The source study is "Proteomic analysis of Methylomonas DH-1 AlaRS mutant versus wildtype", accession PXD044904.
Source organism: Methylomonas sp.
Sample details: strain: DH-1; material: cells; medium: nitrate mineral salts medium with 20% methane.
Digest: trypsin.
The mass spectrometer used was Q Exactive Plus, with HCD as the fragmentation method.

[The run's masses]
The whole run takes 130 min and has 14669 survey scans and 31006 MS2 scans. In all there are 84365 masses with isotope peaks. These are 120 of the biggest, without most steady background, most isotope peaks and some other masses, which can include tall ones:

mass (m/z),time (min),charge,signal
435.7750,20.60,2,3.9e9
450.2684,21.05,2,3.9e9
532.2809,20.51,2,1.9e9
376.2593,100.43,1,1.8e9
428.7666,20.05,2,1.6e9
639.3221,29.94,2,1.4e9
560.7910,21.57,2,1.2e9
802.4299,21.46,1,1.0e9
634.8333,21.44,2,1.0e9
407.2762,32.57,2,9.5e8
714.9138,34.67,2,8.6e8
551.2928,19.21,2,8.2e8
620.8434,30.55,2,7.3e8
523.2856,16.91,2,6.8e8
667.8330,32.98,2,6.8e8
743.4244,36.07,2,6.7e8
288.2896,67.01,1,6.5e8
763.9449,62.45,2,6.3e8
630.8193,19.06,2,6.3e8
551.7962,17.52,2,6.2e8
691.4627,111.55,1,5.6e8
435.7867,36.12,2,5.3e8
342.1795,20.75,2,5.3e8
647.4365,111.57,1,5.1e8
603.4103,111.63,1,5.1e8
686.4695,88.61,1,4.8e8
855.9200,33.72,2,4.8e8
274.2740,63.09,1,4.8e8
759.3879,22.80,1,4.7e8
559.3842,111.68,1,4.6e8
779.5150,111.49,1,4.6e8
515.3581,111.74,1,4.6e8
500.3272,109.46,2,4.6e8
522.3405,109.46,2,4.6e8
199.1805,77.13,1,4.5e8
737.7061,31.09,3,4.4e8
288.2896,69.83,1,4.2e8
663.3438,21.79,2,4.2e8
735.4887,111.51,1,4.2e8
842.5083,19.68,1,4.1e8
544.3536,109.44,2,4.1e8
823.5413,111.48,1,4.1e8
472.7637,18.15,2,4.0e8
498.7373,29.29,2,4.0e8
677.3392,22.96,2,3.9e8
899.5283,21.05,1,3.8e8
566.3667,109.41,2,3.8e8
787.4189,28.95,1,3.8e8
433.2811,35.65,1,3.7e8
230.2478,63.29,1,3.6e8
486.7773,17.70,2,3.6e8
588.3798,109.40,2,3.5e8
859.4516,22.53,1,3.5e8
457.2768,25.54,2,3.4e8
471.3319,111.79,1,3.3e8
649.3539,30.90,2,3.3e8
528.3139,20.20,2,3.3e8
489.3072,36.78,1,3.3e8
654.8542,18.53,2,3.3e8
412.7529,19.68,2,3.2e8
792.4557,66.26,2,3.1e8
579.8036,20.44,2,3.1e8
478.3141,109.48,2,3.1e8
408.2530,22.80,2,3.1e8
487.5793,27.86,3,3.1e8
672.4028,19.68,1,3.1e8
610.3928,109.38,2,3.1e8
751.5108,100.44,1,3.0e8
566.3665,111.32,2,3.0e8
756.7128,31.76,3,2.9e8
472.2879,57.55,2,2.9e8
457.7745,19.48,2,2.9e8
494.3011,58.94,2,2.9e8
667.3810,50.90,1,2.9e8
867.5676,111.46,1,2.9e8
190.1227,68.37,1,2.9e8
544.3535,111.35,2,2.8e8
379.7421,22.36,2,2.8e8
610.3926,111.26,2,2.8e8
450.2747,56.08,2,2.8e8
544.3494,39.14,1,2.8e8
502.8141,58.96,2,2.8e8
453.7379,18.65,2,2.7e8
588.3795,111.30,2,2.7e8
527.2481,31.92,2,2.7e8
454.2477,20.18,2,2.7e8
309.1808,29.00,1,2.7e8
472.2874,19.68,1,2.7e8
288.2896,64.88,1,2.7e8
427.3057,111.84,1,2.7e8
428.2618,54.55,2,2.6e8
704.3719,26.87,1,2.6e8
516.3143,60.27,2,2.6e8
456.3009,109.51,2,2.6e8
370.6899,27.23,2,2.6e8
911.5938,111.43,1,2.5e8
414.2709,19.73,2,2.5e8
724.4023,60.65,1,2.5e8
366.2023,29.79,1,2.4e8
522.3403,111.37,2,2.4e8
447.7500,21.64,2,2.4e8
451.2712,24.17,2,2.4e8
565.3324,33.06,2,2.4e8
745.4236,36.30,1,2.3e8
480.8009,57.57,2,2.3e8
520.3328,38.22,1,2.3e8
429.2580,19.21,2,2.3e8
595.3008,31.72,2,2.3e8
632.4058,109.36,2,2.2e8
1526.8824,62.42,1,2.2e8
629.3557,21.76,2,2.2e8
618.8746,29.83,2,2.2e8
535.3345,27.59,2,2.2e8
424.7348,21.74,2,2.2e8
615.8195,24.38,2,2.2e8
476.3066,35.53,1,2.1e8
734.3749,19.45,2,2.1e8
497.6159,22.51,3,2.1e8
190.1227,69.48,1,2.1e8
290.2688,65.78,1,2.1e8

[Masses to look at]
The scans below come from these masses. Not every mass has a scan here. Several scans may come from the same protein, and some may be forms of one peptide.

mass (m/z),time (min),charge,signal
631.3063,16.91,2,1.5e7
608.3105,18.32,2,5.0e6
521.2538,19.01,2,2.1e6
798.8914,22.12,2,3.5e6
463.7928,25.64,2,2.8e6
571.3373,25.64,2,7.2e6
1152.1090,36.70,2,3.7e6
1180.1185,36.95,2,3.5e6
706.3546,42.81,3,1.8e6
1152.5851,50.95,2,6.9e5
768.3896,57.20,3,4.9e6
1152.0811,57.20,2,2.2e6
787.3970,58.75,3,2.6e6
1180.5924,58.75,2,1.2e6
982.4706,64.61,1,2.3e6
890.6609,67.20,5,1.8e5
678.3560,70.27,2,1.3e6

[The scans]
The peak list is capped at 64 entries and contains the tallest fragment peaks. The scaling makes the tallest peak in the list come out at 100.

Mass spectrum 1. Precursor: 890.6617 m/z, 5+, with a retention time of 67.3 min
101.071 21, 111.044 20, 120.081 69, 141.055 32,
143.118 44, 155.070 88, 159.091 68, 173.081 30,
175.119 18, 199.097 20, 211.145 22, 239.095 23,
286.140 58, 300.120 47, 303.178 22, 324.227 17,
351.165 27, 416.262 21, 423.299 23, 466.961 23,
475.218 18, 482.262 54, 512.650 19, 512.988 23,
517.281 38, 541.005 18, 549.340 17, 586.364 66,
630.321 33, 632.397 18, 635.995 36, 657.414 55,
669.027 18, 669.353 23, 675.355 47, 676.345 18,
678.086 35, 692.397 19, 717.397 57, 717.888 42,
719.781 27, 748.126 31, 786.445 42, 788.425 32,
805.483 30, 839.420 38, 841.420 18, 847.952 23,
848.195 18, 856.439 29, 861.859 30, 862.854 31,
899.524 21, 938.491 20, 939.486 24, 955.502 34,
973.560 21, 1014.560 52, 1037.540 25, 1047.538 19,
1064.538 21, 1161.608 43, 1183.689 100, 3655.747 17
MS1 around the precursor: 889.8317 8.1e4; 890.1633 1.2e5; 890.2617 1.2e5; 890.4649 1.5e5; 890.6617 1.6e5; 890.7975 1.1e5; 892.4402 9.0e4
Peak identities: nothing assigned
Match: unknown

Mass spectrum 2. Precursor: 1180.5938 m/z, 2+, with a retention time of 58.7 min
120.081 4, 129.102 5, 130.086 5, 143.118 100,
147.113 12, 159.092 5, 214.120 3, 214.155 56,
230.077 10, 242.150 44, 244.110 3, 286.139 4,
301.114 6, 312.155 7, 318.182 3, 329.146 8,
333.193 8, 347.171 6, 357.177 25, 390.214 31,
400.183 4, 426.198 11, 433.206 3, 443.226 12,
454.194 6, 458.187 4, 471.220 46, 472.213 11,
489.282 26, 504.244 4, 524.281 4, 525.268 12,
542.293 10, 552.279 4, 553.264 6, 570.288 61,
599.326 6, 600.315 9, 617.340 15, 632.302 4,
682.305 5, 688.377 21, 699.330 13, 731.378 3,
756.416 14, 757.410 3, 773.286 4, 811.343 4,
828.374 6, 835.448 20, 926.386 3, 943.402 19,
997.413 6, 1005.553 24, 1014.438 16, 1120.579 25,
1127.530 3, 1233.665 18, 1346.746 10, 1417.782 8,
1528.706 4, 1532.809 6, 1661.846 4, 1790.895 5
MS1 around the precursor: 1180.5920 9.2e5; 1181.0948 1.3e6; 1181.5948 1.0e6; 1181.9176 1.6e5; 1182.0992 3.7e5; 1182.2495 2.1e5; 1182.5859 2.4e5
Peak identities: 120.081 immonium F, 129.102 y1-H2O, 130.086 y1-NH3, 143.118 a1, 147.113 y1, 159.092 immonium W, 214.120 internal NV, 214.155 a2, 230.077 internal DN, 242.150 b2, 244.110 internal GW, 286.139 internal IDG, 301.114 internal ADN, 318.182 internal GLF, 329.146 internal DNV, 333.193 y2, 347.171 internal FAQ, 357.177 b3, 390.214 y3, 400.183 internal ADNV, 433.206 internal DGLF, 443.226 a4, 454.194 b4-NH3, 458.187 internal DNVE, 471.220 b4, 489.282 y4, 542.293 a5, 552.279 b5-H2O, 553.264 b5-NH3, 570.288 b5, 600.315 y5-NH3, 617.340 y5, 682.305 b6-NH3, 688.377 y6, 699.330 b6, 811.343 b7-NH3, 828.374 b7, 835.448 y7, 943.402 b8, 997.413 b9-NH3, 1005.553 y9, 1014.438 b9, 1120.579 y10, 1127.530 b10, 1233.665 y11, 1346.746 y12, 1417.782 y13, 1532.809 y14, 1661.846 y15, 1790.895 y16
Match: [Carbamidomethyl]-LADNVEEDALIDGLFAQVGWK
P(correct): 55%
Alternatives: other (45%)

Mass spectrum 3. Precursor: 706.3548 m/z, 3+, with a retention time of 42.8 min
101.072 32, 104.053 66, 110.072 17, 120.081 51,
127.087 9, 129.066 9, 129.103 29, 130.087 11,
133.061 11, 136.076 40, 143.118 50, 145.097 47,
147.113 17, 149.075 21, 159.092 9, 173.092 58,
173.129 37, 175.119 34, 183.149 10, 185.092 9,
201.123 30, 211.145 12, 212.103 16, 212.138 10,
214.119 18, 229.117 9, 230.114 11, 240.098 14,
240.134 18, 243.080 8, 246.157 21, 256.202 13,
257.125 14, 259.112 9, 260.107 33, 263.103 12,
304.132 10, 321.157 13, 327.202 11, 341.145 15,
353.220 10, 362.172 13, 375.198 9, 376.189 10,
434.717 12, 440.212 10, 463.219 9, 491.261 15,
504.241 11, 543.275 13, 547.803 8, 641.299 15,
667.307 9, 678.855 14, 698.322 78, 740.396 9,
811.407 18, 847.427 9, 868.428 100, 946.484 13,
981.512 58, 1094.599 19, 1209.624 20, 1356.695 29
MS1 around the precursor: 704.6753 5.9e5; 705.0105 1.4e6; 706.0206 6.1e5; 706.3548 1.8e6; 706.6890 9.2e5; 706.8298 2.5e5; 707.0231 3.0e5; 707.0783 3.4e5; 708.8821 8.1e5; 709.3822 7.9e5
Peak identities: 101.072 immonium Q, 104.053 immonium M, 110.072 immonium H, 120.081 immonium F, 145.097 a2, 173.092 b2, 173.129 internal TV-CO, 175.119 y1, 201.123 internal TV, 212.103 internal QT-H2O, 229.117 internal DI, 230.114 internal QT, 246.157 y2, 257.125 internal QQ, 260.107 internal MQ, 263.103 internal FD, 304.132 b3, 321.157 y5^2, 362.172 internal VFD, 375.198 y3, 376.189 internal FDI, 434.717 y8^2, 463.219 internal TVFD, 491.261 y9^2, 504.241 y4, 547.803 y10^2, 641.299 y5, 678.855 y12^2, 698.322 y6, 811.407 y7, 868.428 y8, 981.512 y9, 1094.599 y10, 1209.624 y11, 1356.695 y12
Match: TAMQQTVFDILGIGHEEAR with an M+1 precursor
P(correct): 99%

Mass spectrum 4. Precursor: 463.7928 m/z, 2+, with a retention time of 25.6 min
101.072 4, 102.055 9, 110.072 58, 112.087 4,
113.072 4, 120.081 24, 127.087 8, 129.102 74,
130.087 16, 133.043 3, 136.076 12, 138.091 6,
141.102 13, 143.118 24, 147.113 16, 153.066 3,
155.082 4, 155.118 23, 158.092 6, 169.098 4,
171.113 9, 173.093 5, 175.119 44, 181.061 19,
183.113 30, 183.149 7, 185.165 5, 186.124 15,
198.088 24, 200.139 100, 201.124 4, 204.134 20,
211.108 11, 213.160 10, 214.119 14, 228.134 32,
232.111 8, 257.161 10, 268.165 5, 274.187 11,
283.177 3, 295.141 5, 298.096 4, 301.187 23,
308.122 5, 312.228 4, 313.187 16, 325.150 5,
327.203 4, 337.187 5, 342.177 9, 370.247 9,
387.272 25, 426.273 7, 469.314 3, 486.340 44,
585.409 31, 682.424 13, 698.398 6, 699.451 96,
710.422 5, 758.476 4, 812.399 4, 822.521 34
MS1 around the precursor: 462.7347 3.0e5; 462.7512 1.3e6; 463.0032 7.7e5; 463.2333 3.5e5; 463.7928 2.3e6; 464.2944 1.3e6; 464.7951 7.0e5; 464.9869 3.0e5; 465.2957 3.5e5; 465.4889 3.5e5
Peak identities: 112.087 immonium R-NH3, 158.092 y1-NH3, 175.119 y1, 185.165 internal VL-CO, 186.124 internal NV-CO, 200.139 a2, 211.108 b2-NH3, 213.160 internal VL, 214.119 internal NV, 228.134 b2, 257.161 y2-NH3, 274.187 y2, 312.228 internal VVL, 313.187 internal NVV, 325.150 b3-NH3, 327.203 internal LNV, 342.177 b3, 370.247 y3-NH3, 387.272 y3, 426.273 internal LNVV, 469.314 y4-NH3, 486.340 y4, 585.409 y5, 682.424 y6-NH3, 699.451 y6
Match: NLNVVLVR
P(correct): 99%

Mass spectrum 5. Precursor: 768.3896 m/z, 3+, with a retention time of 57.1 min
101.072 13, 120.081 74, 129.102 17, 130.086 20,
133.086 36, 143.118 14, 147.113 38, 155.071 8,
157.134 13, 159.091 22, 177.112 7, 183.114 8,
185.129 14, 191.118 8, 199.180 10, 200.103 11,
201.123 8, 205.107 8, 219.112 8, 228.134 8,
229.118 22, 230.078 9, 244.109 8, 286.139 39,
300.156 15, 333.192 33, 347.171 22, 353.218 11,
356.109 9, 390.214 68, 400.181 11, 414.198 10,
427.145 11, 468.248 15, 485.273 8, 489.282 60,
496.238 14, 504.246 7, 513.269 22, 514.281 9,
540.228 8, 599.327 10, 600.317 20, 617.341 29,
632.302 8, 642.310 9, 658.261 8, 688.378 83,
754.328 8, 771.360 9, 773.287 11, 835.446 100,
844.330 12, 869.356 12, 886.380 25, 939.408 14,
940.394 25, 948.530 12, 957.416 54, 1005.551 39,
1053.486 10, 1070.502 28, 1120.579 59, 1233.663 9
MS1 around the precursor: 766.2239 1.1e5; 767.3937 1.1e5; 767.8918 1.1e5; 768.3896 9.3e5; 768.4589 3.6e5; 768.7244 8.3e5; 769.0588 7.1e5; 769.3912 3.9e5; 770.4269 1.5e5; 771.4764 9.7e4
Peak identities: 101.072 immonium Q, 120.081 immonium F, 129.102 y1-H2O, 130.086 y1-NH3, 147.113 y1, 157.134 a2, 159.091 immonium W, 185.129 b2, 191.118 internal FA-CO, 200.103 internal AQ, 201.123 internal VE-CO, 219.112 internal FA, 228.134 internal QV, 229.118 internal VE, 230.078 internal DN, 244.109 internal GW, 286.139 internal IDG, 300.156 b3, 333.192 y2, 347.171 internal FAQ, 390.214 y3, 400.181 internal ADNV, 414.198 b4, 485.273 a5, 489.282 y4, 496.238 b5-NH3, 513.269 b5, 600.317 y5-NH3, 617.341 y5, 642.310 b6, 688.378 y6, 754.328 b7-NH3, 835.446 y7, 869.356 b8-NH3, 886.380 b8, 939.408 b9-H2O, 940.394 b9-NH3, 948.530 y8, 957.416 b9, 1005.551 y9, 1070.502 b10, 1120.579 y10, 1233.663 y11
Match: LADNVEEDALIDGLFAQVGWK
P(correct): 99%

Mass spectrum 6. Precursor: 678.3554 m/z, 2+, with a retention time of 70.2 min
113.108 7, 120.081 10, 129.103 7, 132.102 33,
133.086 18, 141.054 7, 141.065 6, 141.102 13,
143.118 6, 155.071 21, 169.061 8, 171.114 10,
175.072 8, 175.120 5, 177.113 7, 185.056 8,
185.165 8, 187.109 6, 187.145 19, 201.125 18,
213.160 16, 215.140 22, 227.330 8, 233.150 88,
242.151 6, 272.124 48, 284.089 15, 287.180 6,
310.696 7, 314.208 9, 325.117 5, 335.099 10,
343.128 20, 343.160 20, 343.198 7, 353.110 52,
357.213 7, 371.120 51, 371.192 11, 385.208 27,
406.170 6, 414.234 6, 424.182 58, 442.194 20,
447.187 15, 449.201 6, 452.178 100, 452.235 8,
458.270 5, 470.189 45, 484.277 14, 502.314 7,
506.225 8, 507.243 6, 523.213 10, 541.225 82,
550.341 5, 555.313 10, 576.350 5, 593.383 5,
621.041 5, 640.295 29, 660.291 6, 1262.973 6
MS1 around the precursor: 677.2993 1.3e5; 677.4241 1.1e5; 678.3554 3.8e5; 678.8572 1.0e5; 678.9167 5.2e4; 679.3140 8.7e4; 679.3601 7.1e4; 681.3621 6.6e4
Peak identities: 132.102 y1, 141.065 a2, 143.118 internal VA-CO, 169.061 b2, 171.114 internal VA, 185.165 internal VL-CO, 187.109 internal SV, 201.125 internal VT, 213.160 internal VL, 215.140 y2-H2O, 233.150 y2, 272.124 internal VGD, 284.089 b3, 314.208 y3-H2O, 343.128 a4, 343.160 internal AVGD, 353.110 b4-H2O, 357.213 internal SVAV, 371.120 b4, 371.192 internal VGDV, 385.208 internal GDVL, 442.194 a5, 452.178 b5-H2O, 470.189 b5, 523.213 b6-H2O, 541.225 b6, 640.295 b7
Match: [Gln->pyro-Glu]-QGDSVAVGDVLVTL
P(correct): 95%

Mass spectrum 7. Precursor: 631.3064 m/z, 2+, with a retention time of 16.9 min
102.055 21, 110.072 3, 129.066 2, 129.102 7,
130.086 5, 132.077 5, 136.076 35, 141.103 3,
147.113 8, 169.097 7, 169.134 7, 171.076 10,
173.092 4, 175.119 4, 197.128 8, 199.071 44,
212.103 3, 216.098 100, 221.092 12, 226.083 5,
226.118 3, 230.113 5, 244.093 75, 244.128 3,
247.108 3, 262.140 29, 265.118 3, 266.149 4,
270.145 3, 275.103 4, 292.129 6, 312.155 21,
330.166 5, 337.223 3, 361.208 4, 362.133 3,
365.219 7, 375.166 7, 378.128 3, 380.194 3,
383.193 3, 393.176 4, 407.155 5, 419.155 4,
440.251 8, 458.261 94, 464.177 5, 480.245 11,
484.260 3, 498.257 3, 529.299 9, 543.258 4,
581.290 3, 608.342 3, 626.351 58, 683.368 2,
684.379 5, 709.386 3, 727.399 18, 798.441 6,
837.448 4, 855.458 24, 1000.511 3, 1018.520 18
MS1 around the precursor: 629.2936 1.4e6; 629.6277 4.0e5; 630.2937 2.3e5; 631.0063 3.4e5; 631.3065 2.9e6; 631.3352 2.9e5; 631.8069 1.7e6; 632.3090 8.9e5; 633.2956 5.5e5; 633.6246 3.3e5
Peak identities: 102.055 immonium E, 129.066 internal GA, 129.102 y1-H2O, 130.086 y1-NH3, 136.076 immonium Y, 141.103 internal PA-CO, 147.113 y1, 169.097 internal PA, 169.134 internal PV-CO, 173.092 internal AT, 197.128 internal PV, 212.103 internal GAT-H2O, 216.098 a2, 221.092 internal YG, 226.083 b2-H2O, 230.113 internal GAT, 244.093 b2, 244.128 y2-H2O, 262.140 y2, 266.149 internal PAP, 270.145 internal ATP, 292.129 internal YGA, 312.155 internal PVD, 361.208 y3, 365.219 internal PAPV, 383.193 internal APVD, 393.176 internal YGAT, 407.155 b3, 440.251 y4-H2O, 458.261 y4, 464.177 b4, 480.245 internal PAPVD, 529.299 y5, 608.342 y6-H2O, 626.351 y6, 709.386 y7-H2O, 727.399 y7, 798.441 y8, 837.448 y9-H2O, 855.458 y9, 1000.511 y10-H2O, 1018.520 y10
Match: [Carbamidomethyl]-GEYGATPAPVDK
P(correct): 65%
Alternatives: GE[Carbamidomethyl]YGATPAPVDK (5%); other (30%)
Positional isomers that this scan does not fully resolve.

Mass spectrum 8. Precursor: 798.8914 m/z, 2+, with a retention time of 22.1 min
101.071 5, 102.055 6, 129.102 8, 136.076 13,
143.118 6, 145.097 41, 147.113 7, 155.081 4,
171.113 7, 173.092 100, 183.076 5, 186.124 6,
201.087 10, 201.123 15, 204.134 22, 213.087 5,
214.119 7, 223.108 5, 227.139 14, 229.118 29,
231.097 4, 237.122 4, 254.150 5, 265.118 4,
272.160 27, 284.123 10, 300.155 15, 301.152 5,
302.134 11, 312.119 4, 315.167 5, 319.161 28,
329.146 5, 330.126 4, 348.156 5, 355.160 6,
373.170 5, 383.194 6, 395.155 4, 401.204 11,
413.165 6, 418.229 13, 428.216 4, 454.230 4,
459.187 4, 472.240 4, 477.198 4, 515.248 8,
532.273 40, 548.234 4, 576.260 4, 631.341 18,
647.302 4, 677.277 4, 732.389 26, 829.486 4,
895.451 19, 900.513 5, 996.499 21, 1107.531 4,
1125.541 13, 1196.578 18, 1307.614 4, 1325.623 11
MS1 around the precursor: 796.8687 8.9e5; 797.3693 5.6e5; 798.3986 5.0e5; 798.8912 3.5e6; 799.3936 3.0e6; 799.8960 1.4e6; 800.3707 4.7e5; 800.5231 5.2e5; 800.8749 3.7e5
Peak identities: 102.055 immonium E, 129.102 y1-H2O, 136.076 immonium Y, 143.118 internal AV-CO, 145.097 a2, 147.113 y1, 155.081 b2-H2O, 171.113 internal AV, 173.092 b2, 183.076 internal EA-H2O, 186.124 y2-H2O, 201.087 internal EA, 201.123 internal TV, 204.134 y2, 213.087 internal ET-H2O, 214.119 internal VN, 229.118 internal VE, 231.097 internal ET, 237.122 internal TY-CO, 254.150 b3-H2O, 265.118 internal TY, 272.160 b3, 300.155 internal AVE, 301.152 y3-H2O, 302.134 y3-NH3, 315.167 internal TVN, 319.161 y3, 329.146 internal NVD, 383.194 b4-H2O, 401.204 b4, 418.229 y4, 428.216 internal VNVD, 454.230 b5-H2O, 472.240 b5, 515.248 y5-NH3, 532.273 y5, 631.341 y6, 732.389 y7, 895.451 y8, 996.499 y9, 1107.531 y10-H2O, 1125.541 y10, 1196.578 y11, 1307.614 y12-H2O, 1325.623 y12
Match: TAVEAETYTVNVDGK
P(correct): 99%

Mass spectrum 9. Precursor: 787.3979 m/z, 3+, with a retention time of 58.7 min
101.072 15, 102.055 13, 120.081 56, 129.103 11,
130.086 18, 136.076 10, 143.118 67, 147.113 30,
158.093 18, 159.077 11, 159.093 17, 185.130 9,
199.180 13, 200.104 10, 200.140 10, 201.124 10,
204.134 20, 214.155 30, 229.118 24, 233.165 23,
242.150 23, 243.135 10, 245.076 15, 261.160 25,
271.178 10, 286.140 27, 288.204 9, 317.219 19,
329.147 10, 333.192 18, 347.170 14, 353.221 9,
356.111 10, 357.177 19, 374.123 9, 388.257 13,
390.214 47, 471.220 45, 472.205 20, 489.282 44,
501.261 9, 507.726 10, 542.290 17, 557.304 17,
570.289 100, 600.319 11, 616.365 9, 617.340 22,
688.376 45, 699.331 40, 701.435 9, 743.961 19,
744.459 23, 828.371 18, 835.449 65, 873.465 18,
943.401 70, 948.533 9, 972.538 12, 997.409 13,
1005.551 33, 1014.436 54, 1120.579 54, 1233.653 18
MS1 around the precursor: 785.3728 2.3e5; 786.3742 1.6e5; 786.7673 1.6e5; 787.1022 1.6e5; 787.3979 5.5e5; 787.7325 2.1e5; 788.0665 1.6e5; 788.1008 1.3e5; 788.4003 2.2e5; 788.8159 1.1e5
Relative to scan 5, the neutral mass is about 57.02 Da heavier. Recurring here: that scan's y4, y5, y6, y7, y8, y9, y10 and y11. Moved by the same mass: scan 5's b2 to 242.150, b3 to 357.177, b4 to 471.220, b5 to 570.289, b6 to 699.331.
Peak identities: 101.072 immonium Q, 102.055 immonium E, 120.081 immonium F, 129.103 y1-H2O, 130.086 y1-NH3, 143.118 a1, 147.113 y1, 159.093 immonium W, 185.130 internal AL, 200.104 internal AQ, 201.124 internal VE-CO, 214.155 a2, 229.118 internal VE, 233.165 internal LF-CO, 242.150 b2, 245.076 internal ED, 261.160 internal LF, 286.140 internal IDG, 329.147 internal DNV, 333.192 y2, 347.170 internal FAQ, 357.177 b3, 390.214 y3, 471.220 b4, 472.205 internal NVEE, 489.282 y4, 542.290 a5, 570.289 b5, 600.319 y5-NH3, 617.340 y5, 688.376 y6, 699.331 b6, 828.371 b7, 835.449 y7, 943.401 b8, 948.533 y8, 997.409 b9-NH3, 1005.551 y9, 1014.436 b9, 1120.579 y10, 1233.653 y11
Match: [Carbamidomethyl]-LADNVEEDALIDGLFAQVGWK
P(correct): 70%
Alternatives: other (30%)

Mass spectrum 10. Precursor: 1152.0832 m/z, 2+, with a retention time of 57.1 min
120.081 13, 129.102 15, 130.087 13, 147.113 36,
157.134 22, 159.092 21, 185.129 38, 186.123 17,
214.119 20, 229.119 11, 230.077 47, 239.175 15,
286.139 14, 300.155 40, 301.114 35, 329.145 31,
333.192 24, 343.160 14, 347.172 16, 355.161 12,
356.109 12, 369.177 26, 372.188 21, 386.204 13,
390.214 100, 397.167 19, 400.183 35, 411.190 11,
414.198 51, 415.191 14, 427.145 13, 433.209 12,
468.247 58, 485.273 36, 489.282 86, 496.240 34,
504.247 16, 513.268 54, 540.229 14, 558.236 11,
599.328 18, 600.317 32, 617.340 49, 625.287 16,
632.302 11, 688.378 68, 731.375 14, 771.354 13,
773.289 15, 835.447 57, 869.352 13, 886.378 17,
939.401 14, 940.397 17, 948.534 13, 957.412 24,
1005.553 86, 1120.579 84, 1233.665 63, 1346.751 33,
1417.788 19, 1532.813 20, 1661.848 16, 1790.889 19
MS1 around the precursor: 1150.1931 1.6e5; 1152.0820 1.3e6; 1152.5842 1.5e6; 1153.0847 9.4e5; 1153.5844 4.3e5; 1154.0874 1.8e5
Same neutral mass as scan 5, in a different charge state and at about the same time. Shared peaks include scan 5's y4, y5, y6, y7, y8, y9, y10 and y11.
Peak identities: 120.081 immonium F, 129.102 y1-H2O, 130.087 y1-NH3, 147.113 y1, 157.134 a2, 159.092 immonium W, 185.129 b2, 186.123 internal NV-CO, 214.119 internal NV, 229.119 internal VE, 230.077 internal DN, 286.139 internal IDG, 300.155 b3, 301.114 internal ADN, 329.145 internal DNV, 333.192 y2, 343.160 internal NVE, 347.172 internal FAQ, 386.204 a4, 390.214 y3, 400.183 internal ADNV, 414.198 b4, 433.209 internal DGLF, 485.273 a5, 489.282 y4, 496.240 b5-NH3, 513.268 b5, 600.317 y5-NH3, 617.340 y5, 625.287 b6-NH3, 688.378 y6, 771.354 b7, 835.447 y7, 869.352 b8-NH3, 886.378 b8, 939.401 b9-H2O, 940.397 b9-NH3, 948.534 y8, 957.412 b9, 1005.553 y9, 1120.579 y10, 1233.665 y11, 1346.751 y12, 1417.788 y13, 1532.813 y14, 1661.848 y15, 1790.889 y16
Match: LADNVEEDALIDGLFAQVGWK
P(correct): 99%

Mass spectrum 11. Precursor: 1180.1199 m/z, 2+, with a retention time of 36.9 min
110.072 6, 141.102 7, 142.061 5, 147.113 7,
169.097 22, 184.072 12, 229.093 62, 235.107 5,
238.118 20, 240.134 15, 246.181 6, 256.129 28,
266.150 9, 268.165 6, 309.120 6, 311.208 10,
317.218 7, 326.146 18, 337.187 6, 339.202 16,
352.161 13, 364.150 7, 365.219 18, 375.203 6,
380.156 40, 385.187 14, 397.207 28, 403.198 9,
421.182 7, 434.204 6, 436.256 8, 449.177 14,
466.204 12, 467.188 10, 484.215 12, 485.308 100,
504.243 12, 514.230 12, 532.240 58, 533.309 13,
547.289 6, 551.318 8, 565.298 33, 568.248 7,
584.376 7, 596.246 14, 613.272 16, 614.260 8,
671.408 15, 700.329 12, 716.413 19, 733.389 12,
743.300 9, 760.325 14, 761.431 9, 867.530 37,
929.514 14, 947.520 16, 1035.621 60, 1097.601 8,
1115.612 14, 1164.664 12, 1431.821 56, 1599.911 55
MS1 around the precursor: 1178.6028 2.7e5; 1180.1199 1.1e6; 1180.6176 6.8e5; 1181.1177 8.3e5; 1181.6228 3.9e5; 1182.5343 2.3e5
Peak identities: 141.102 internal PA-CO, 147.113 y1, 169.097 internal PA, 229.093 b2, 235.107 internal SF, 238.118 internal PAS-H2O, 240.134 internal PAA, 246.181 y2, 256.129 internal PAS, 266.150 internal PAP, 268.165 internal PGL, 309.120 b3-NH3, 317.218 y3, 326.146 b3, 339.202 internal APGL, 364.150 internal SFE, 365.219 internal PAPV, 380.156 b4-NH3, 397.207 internal PGLE, 403.198 internal PASF, 436.256 internal PAPGL, 466.204 b5-H2O, 467.188 b5-NH3, 484.215 b5, 485.308 y5, 532.240 internal PASFE, 551.318 internal PAPVSV, 565.298 internal PAPGLE, 584.376 y6, 613.272 b6-H2O, 614.260 b6-NH3, 671.408 y7, 716.413 y15^2, 743.300 b7-NH3, 760.325 b7, 867.530 y9, 929.514 y19-H2O^2, 1035.621 y11, 1164.664 y12, 1431.821 y15, 1599.911 y17
Match: [Carbamidomethyl]-GNPASFEPAPGLEPAPVSVPAAVK
P(correct): 60%
Alternatives: other (40%)

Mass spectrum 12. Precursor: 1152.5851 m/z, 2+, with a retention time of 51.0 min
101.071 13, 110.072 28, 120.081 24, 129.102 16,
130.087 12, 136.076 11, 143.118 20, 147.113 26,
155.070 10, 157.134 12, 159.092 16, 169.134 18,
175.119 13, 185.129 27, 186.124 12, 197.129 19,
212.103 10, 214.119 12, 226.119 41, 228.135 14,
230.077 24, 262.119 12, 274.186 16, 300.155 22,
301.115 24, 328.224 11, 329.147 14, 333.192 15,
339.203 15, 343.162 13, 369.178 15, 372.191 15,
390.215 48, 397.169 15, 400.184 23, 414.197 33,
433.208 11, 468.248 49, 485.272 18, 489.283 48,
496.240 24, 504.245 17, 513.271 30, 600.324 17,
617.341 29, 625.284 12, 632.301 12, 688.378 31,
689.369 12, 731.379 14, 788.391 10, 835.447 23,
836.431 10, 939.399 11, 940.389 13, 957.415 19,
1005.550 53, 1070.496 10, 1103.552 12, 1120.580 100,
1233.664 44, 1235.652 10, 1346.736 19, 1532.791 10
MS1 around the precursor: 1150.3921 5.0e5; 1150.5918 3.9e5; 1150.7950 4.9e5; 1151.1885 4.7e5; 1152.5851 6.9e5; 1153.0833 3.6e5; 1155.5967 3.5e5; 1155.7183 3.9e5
Peak identities: 101.071 immonium Q, 120.081 immonium F, 129.102 y1-H2O, 130.087 y1-NH3, 147.113 y1, 157.134 a2, 159.092 immonium W, 185.129 b2, 186.124 internal NV-CO, 214.119 internal NV, 228.135 internal QV, 230.077 internal DN, 300.155 b3, 301.115 internal ADN, 329.147 internal DNV, 333.192 y2, 343.162 internal NVE, 390.215 y3, 397.169 b4-NH3, 400.184 internal ADNV, 414.197 b4, 433.208 internal DGLF, 485.272 a5, 489.283 y4, 496.240 b5-NH3, 513.271 b5, 617.341 y5, 625.284 b6-NH3, 688.378 y6, 835.447 y7, 939.399 b9-H2O, 940.389 b9-NH3, 957.415 b9, 1005.550 y9, 1070.496 b10, 1103.552 y10-NH3, 1120.580 y10, 1233.664 y11, 1346.736 y12
Match: LADNVEEDALIDGLFAQVGWK with an M+1 precursor
P(correct): 99%

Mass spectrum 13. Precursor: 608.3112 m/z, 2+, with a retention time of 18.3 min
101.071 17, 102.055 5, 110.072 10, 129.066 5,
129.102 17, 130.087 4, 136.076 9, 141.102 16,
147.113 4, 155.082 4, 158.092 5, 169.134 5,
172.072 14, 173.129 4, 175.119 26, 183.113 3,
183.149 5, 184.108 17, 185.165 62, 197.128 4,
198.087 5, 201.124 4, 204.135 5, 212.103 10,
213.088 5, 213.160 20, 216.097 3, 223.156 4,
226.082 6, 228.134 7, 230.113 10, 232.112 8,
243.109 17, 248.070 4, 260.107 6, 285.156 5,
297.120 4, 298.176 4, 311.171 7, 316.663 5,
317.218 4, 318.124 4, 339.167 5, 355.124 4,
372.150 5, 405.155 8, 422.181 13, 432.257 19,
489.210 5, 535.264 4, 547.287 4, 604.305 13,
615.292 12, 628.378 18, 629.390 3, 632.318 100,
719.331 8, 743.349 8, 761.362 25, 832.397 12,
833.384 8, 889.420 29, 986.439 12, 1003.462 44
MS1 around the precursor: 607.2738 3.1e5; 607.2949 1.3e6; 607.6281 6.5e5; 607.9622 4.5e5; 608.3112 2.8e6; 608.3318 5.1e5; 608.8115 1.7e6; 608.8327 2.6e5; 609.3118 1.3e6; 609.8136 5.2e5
Peak identities: 101.071 internal GA-CO, 102.055 immonium E, 129.066 internal GA, 158.092 y1-NH3, 172.072 internal NG, 173.129 internal IS-CO, 175.119 y1, 183.113 internal IS-H2O, 185.165 a2, 201.124 internal IS, 213.160 b2, 228.134 internal LN, 243.109 internal NGA, 248.070 internal SC[Carbamidomethyl], 285.156 internal LNG, 298.176 internal PIS, 316.663 y5^2, 318.124 y2-NH3, 372.150 internal NGAE, 405.155 y3-NH3, 422.181 y3, 535.264 y4, 615.292 y5-NH3, 632.318 y5, 743.349 y6-H2O, 761.362 y6, 832.397 y7, 889.420 y8, 986.439 y9-NH3, 1003.462 y9
Match: VLNGAEPISC[Carbamidomethyl]R
P(correct): 99%

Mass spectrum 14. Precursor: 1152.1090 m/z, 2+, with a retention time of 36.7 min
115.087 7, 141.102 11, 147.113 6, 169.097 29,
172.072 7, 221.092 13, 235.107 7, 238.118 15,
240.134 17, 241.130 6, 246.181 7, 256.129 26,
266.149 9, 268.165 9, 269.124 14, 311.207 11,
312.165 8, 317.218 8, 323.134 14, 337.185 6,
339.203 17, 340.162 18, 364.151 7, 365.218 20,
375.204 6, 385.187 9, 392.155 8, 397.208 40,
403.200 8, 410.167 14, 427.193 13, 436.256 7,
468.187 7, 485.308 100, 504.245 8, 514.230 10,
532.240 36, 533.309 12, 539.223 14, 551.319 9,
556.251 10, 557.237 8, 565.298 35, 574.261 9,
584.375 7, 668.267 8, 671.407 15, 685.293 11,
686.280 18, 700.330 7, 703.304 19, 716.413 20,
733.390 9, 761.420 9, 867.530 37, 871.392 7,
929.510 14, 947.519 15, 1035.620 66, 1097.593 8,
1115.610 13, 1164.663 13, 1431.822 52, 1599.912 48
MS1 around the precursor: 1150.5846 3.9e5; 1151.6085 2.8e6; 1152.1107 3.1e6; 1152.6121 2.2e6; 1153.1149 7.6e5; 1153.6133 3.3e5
Peak identities: 141.102 internal PA-CO, 147.113 y1, 169.097 internal PA, 172.072 b2, 235.107 internal SF, 238.118 internal PAS-H2O, 240.134 internal PAA, 241.130 a3, 246.181 y2, 256.129 internal PAS, 266.149 internal PAP, 268.165 internal PGL, 269.124 b3, 312.165 a4, 317.218 y3, 323.134 b4-NH3, 339.203 internal APGL, 340.162 b4, 364.151 internal SFE, 365.218 internal PAPV, 397.208 internal PGLE, 403.200 internal PASF, 410.167 b5-NH3, 427.193 b5, 436.256 internal PAPGL, 485.308 y5, 532.240 internal PASFE, 551.319 internal PAPVSV, 556.251 b6-H2O, 557.237 b6-NH3, 565.298 internal PAPGLE, 574.261 b6, 584.375 y6, 671.407 y7, 685.293 b7-H2O, 686.280 b7-NH3, 703.304 b7, 716.413 y15^2, 867.530 y9, 871.392 b9, 929.510 y19-H2O^2, 1035.620 y11, 1164.663 y12, 1431.822 y15, 1599.912 y17
Match: GNPASFEPAPGLEPAPVSVPAAVK with an M+1 precursor
P(correct): 98%

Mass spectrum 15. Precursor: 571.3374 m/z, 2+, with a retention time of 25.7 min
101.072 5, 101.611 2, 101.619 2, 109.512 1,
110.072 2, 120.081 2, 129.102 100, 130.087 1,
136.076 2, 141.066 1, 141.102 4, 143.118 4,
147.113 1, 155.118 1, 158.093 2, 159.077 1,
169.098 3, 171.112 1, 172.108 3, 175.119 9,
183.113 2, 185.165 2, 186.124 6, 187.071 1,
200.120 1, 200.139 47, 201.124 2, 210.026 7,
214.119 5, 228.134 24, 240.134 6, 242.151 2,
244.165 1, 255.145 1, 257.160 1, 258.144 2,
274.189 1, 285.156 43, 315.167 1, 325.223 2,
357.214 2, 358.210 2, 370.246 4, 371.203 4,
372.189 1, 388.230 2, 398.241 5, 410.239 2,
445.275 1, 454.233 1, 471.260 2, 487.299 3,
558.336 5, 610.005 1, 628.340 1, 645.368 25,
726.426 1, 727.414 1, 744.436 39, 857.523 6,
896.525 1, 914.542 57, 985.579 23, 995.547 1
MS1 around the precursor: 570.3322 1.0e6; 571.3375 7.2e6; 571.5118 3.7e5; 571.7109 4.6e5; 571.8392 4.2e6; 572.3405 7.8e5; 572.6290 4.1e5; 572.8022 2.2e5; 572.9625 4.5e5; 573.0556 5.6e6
Peak identities: 129.102 a1, 141.066 internal SA-H2O, 143.118 internal GI-CO, 158.093 y1-NH3, 159.077 internal SA, 171.112 internal GI, 175.119 y1, 186.124 internal VN-CO, 200.139 a2, 214.119 internal VN, 228.134 b2, 240.134 internal VSA-H2O, 242.151 internal AGI, 257.160 a3, 258.144 internal VSA, 274.189 y2, 285.156 b3, 357.214 internal GIVS, 370.246 a4, 371.203 y3-NH3, 372.189 internal SAVN, 388.230 y3, 398.241 b4, 487.299 y4, 558.336 y5, 628.340 y6-NH3, 645.368 y6, 726.426 y7-H2O, 727.414 y7-NH3, 744.436 y7, 857.523 y8, 896.525 y9-H2O, 914.542 y9, 985.579 y10
Match: [Carbamidomethyl]-VAGIVSAVNVR
P(correct): 85%
Alternatives: other (15%)

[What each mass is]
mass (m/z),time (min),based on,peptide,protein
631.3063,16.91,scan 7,[Carbamidomethyl]-GEYGATPAPVDK (uncertain),"Oxaloacetate decarboxylase (A0A291IIM3), if the peptide is right"
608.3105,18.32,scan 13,VLNGAEPISC[Carbamidomethyl]R,Oxaloacetate decarboxylase (A0A291IIM3)
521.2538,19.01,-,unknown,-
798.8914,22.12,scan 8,TAVEAETYTVNVDGK,Oxaloacetate decarboxylase (A0A291IIM3)
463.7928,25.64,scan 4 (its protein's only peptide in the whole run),NLNVVLVR,Uncharacterized protein (A0A177PF03) (rests on one peptide)
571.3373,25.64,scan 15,[Carbamidomethyl]-VAGIVSAVNVR,Oxaloacetate decarboxylase (A0A291IIM3)
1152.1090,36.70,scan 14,GNPASFEPAPGLEPAPVSVPAAVK with an M+1 precursor,Oxaloacetate decarboxylase (A0A291IIM3)
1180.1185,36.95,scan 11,[Carbamidomethyl]-GNPASFEPAPGLEPAPVSVPAAVK (uncertain),"Oxaloacetate decarboxylase (A0A291IIM3), if the peptide is right"
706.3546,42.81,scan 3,TAMQQTVFDILGIGHEEAR with an M+1 precursor,aspS
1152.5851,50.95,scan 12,LADNVEEDALIDGLFAQVGWK with an M+1 precursor,Oxaloacetate decarboxylase (A0A291IIM3)
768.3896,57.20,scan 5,LADNVEEDALIDGLFAQVGWK,Oxaloacetate decarboxylase (A0A291IIM3)
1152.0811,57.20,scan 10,LADNVEEDALIDGLFAQVGWK,Oxaloacetate decarboxylase (A0A291IIM3)
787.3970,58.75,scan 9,[Carbamidomethyl]-LADNVEEDALIDGLFAQVGWK (uncertain),"Oxaloacetate decarboxylase (A0A291IIM3), if the peptide is right"
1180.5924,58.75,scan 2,[Carbamidomethyl]-LADNVEEDALIDGLFAQVGWK (uncertain),"Oxaloacetate decarboxylase (A0A291IIM3), if the peptide is right"
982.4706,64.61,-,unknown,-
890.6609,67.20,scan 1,unknown,-
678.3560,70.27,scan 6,[Gln->pyro-Glu]-QGDSVAVGDVLVTL,Oxaloacetate decarboxylase (A0A291IIM3)

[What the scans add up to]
- Scans 5, 6, 8, 10, 12, 13, 14 and 15: 6 peptides of Oxaloacetate decarboxylase (A1356_21530, A0A291IIM3, Methylomonas koyamae). These scans cover residues 392-402, 429-449, 455-493 and 574-598 of its 598 residues. Scans 2, 7, 9 and 11 may belong here too.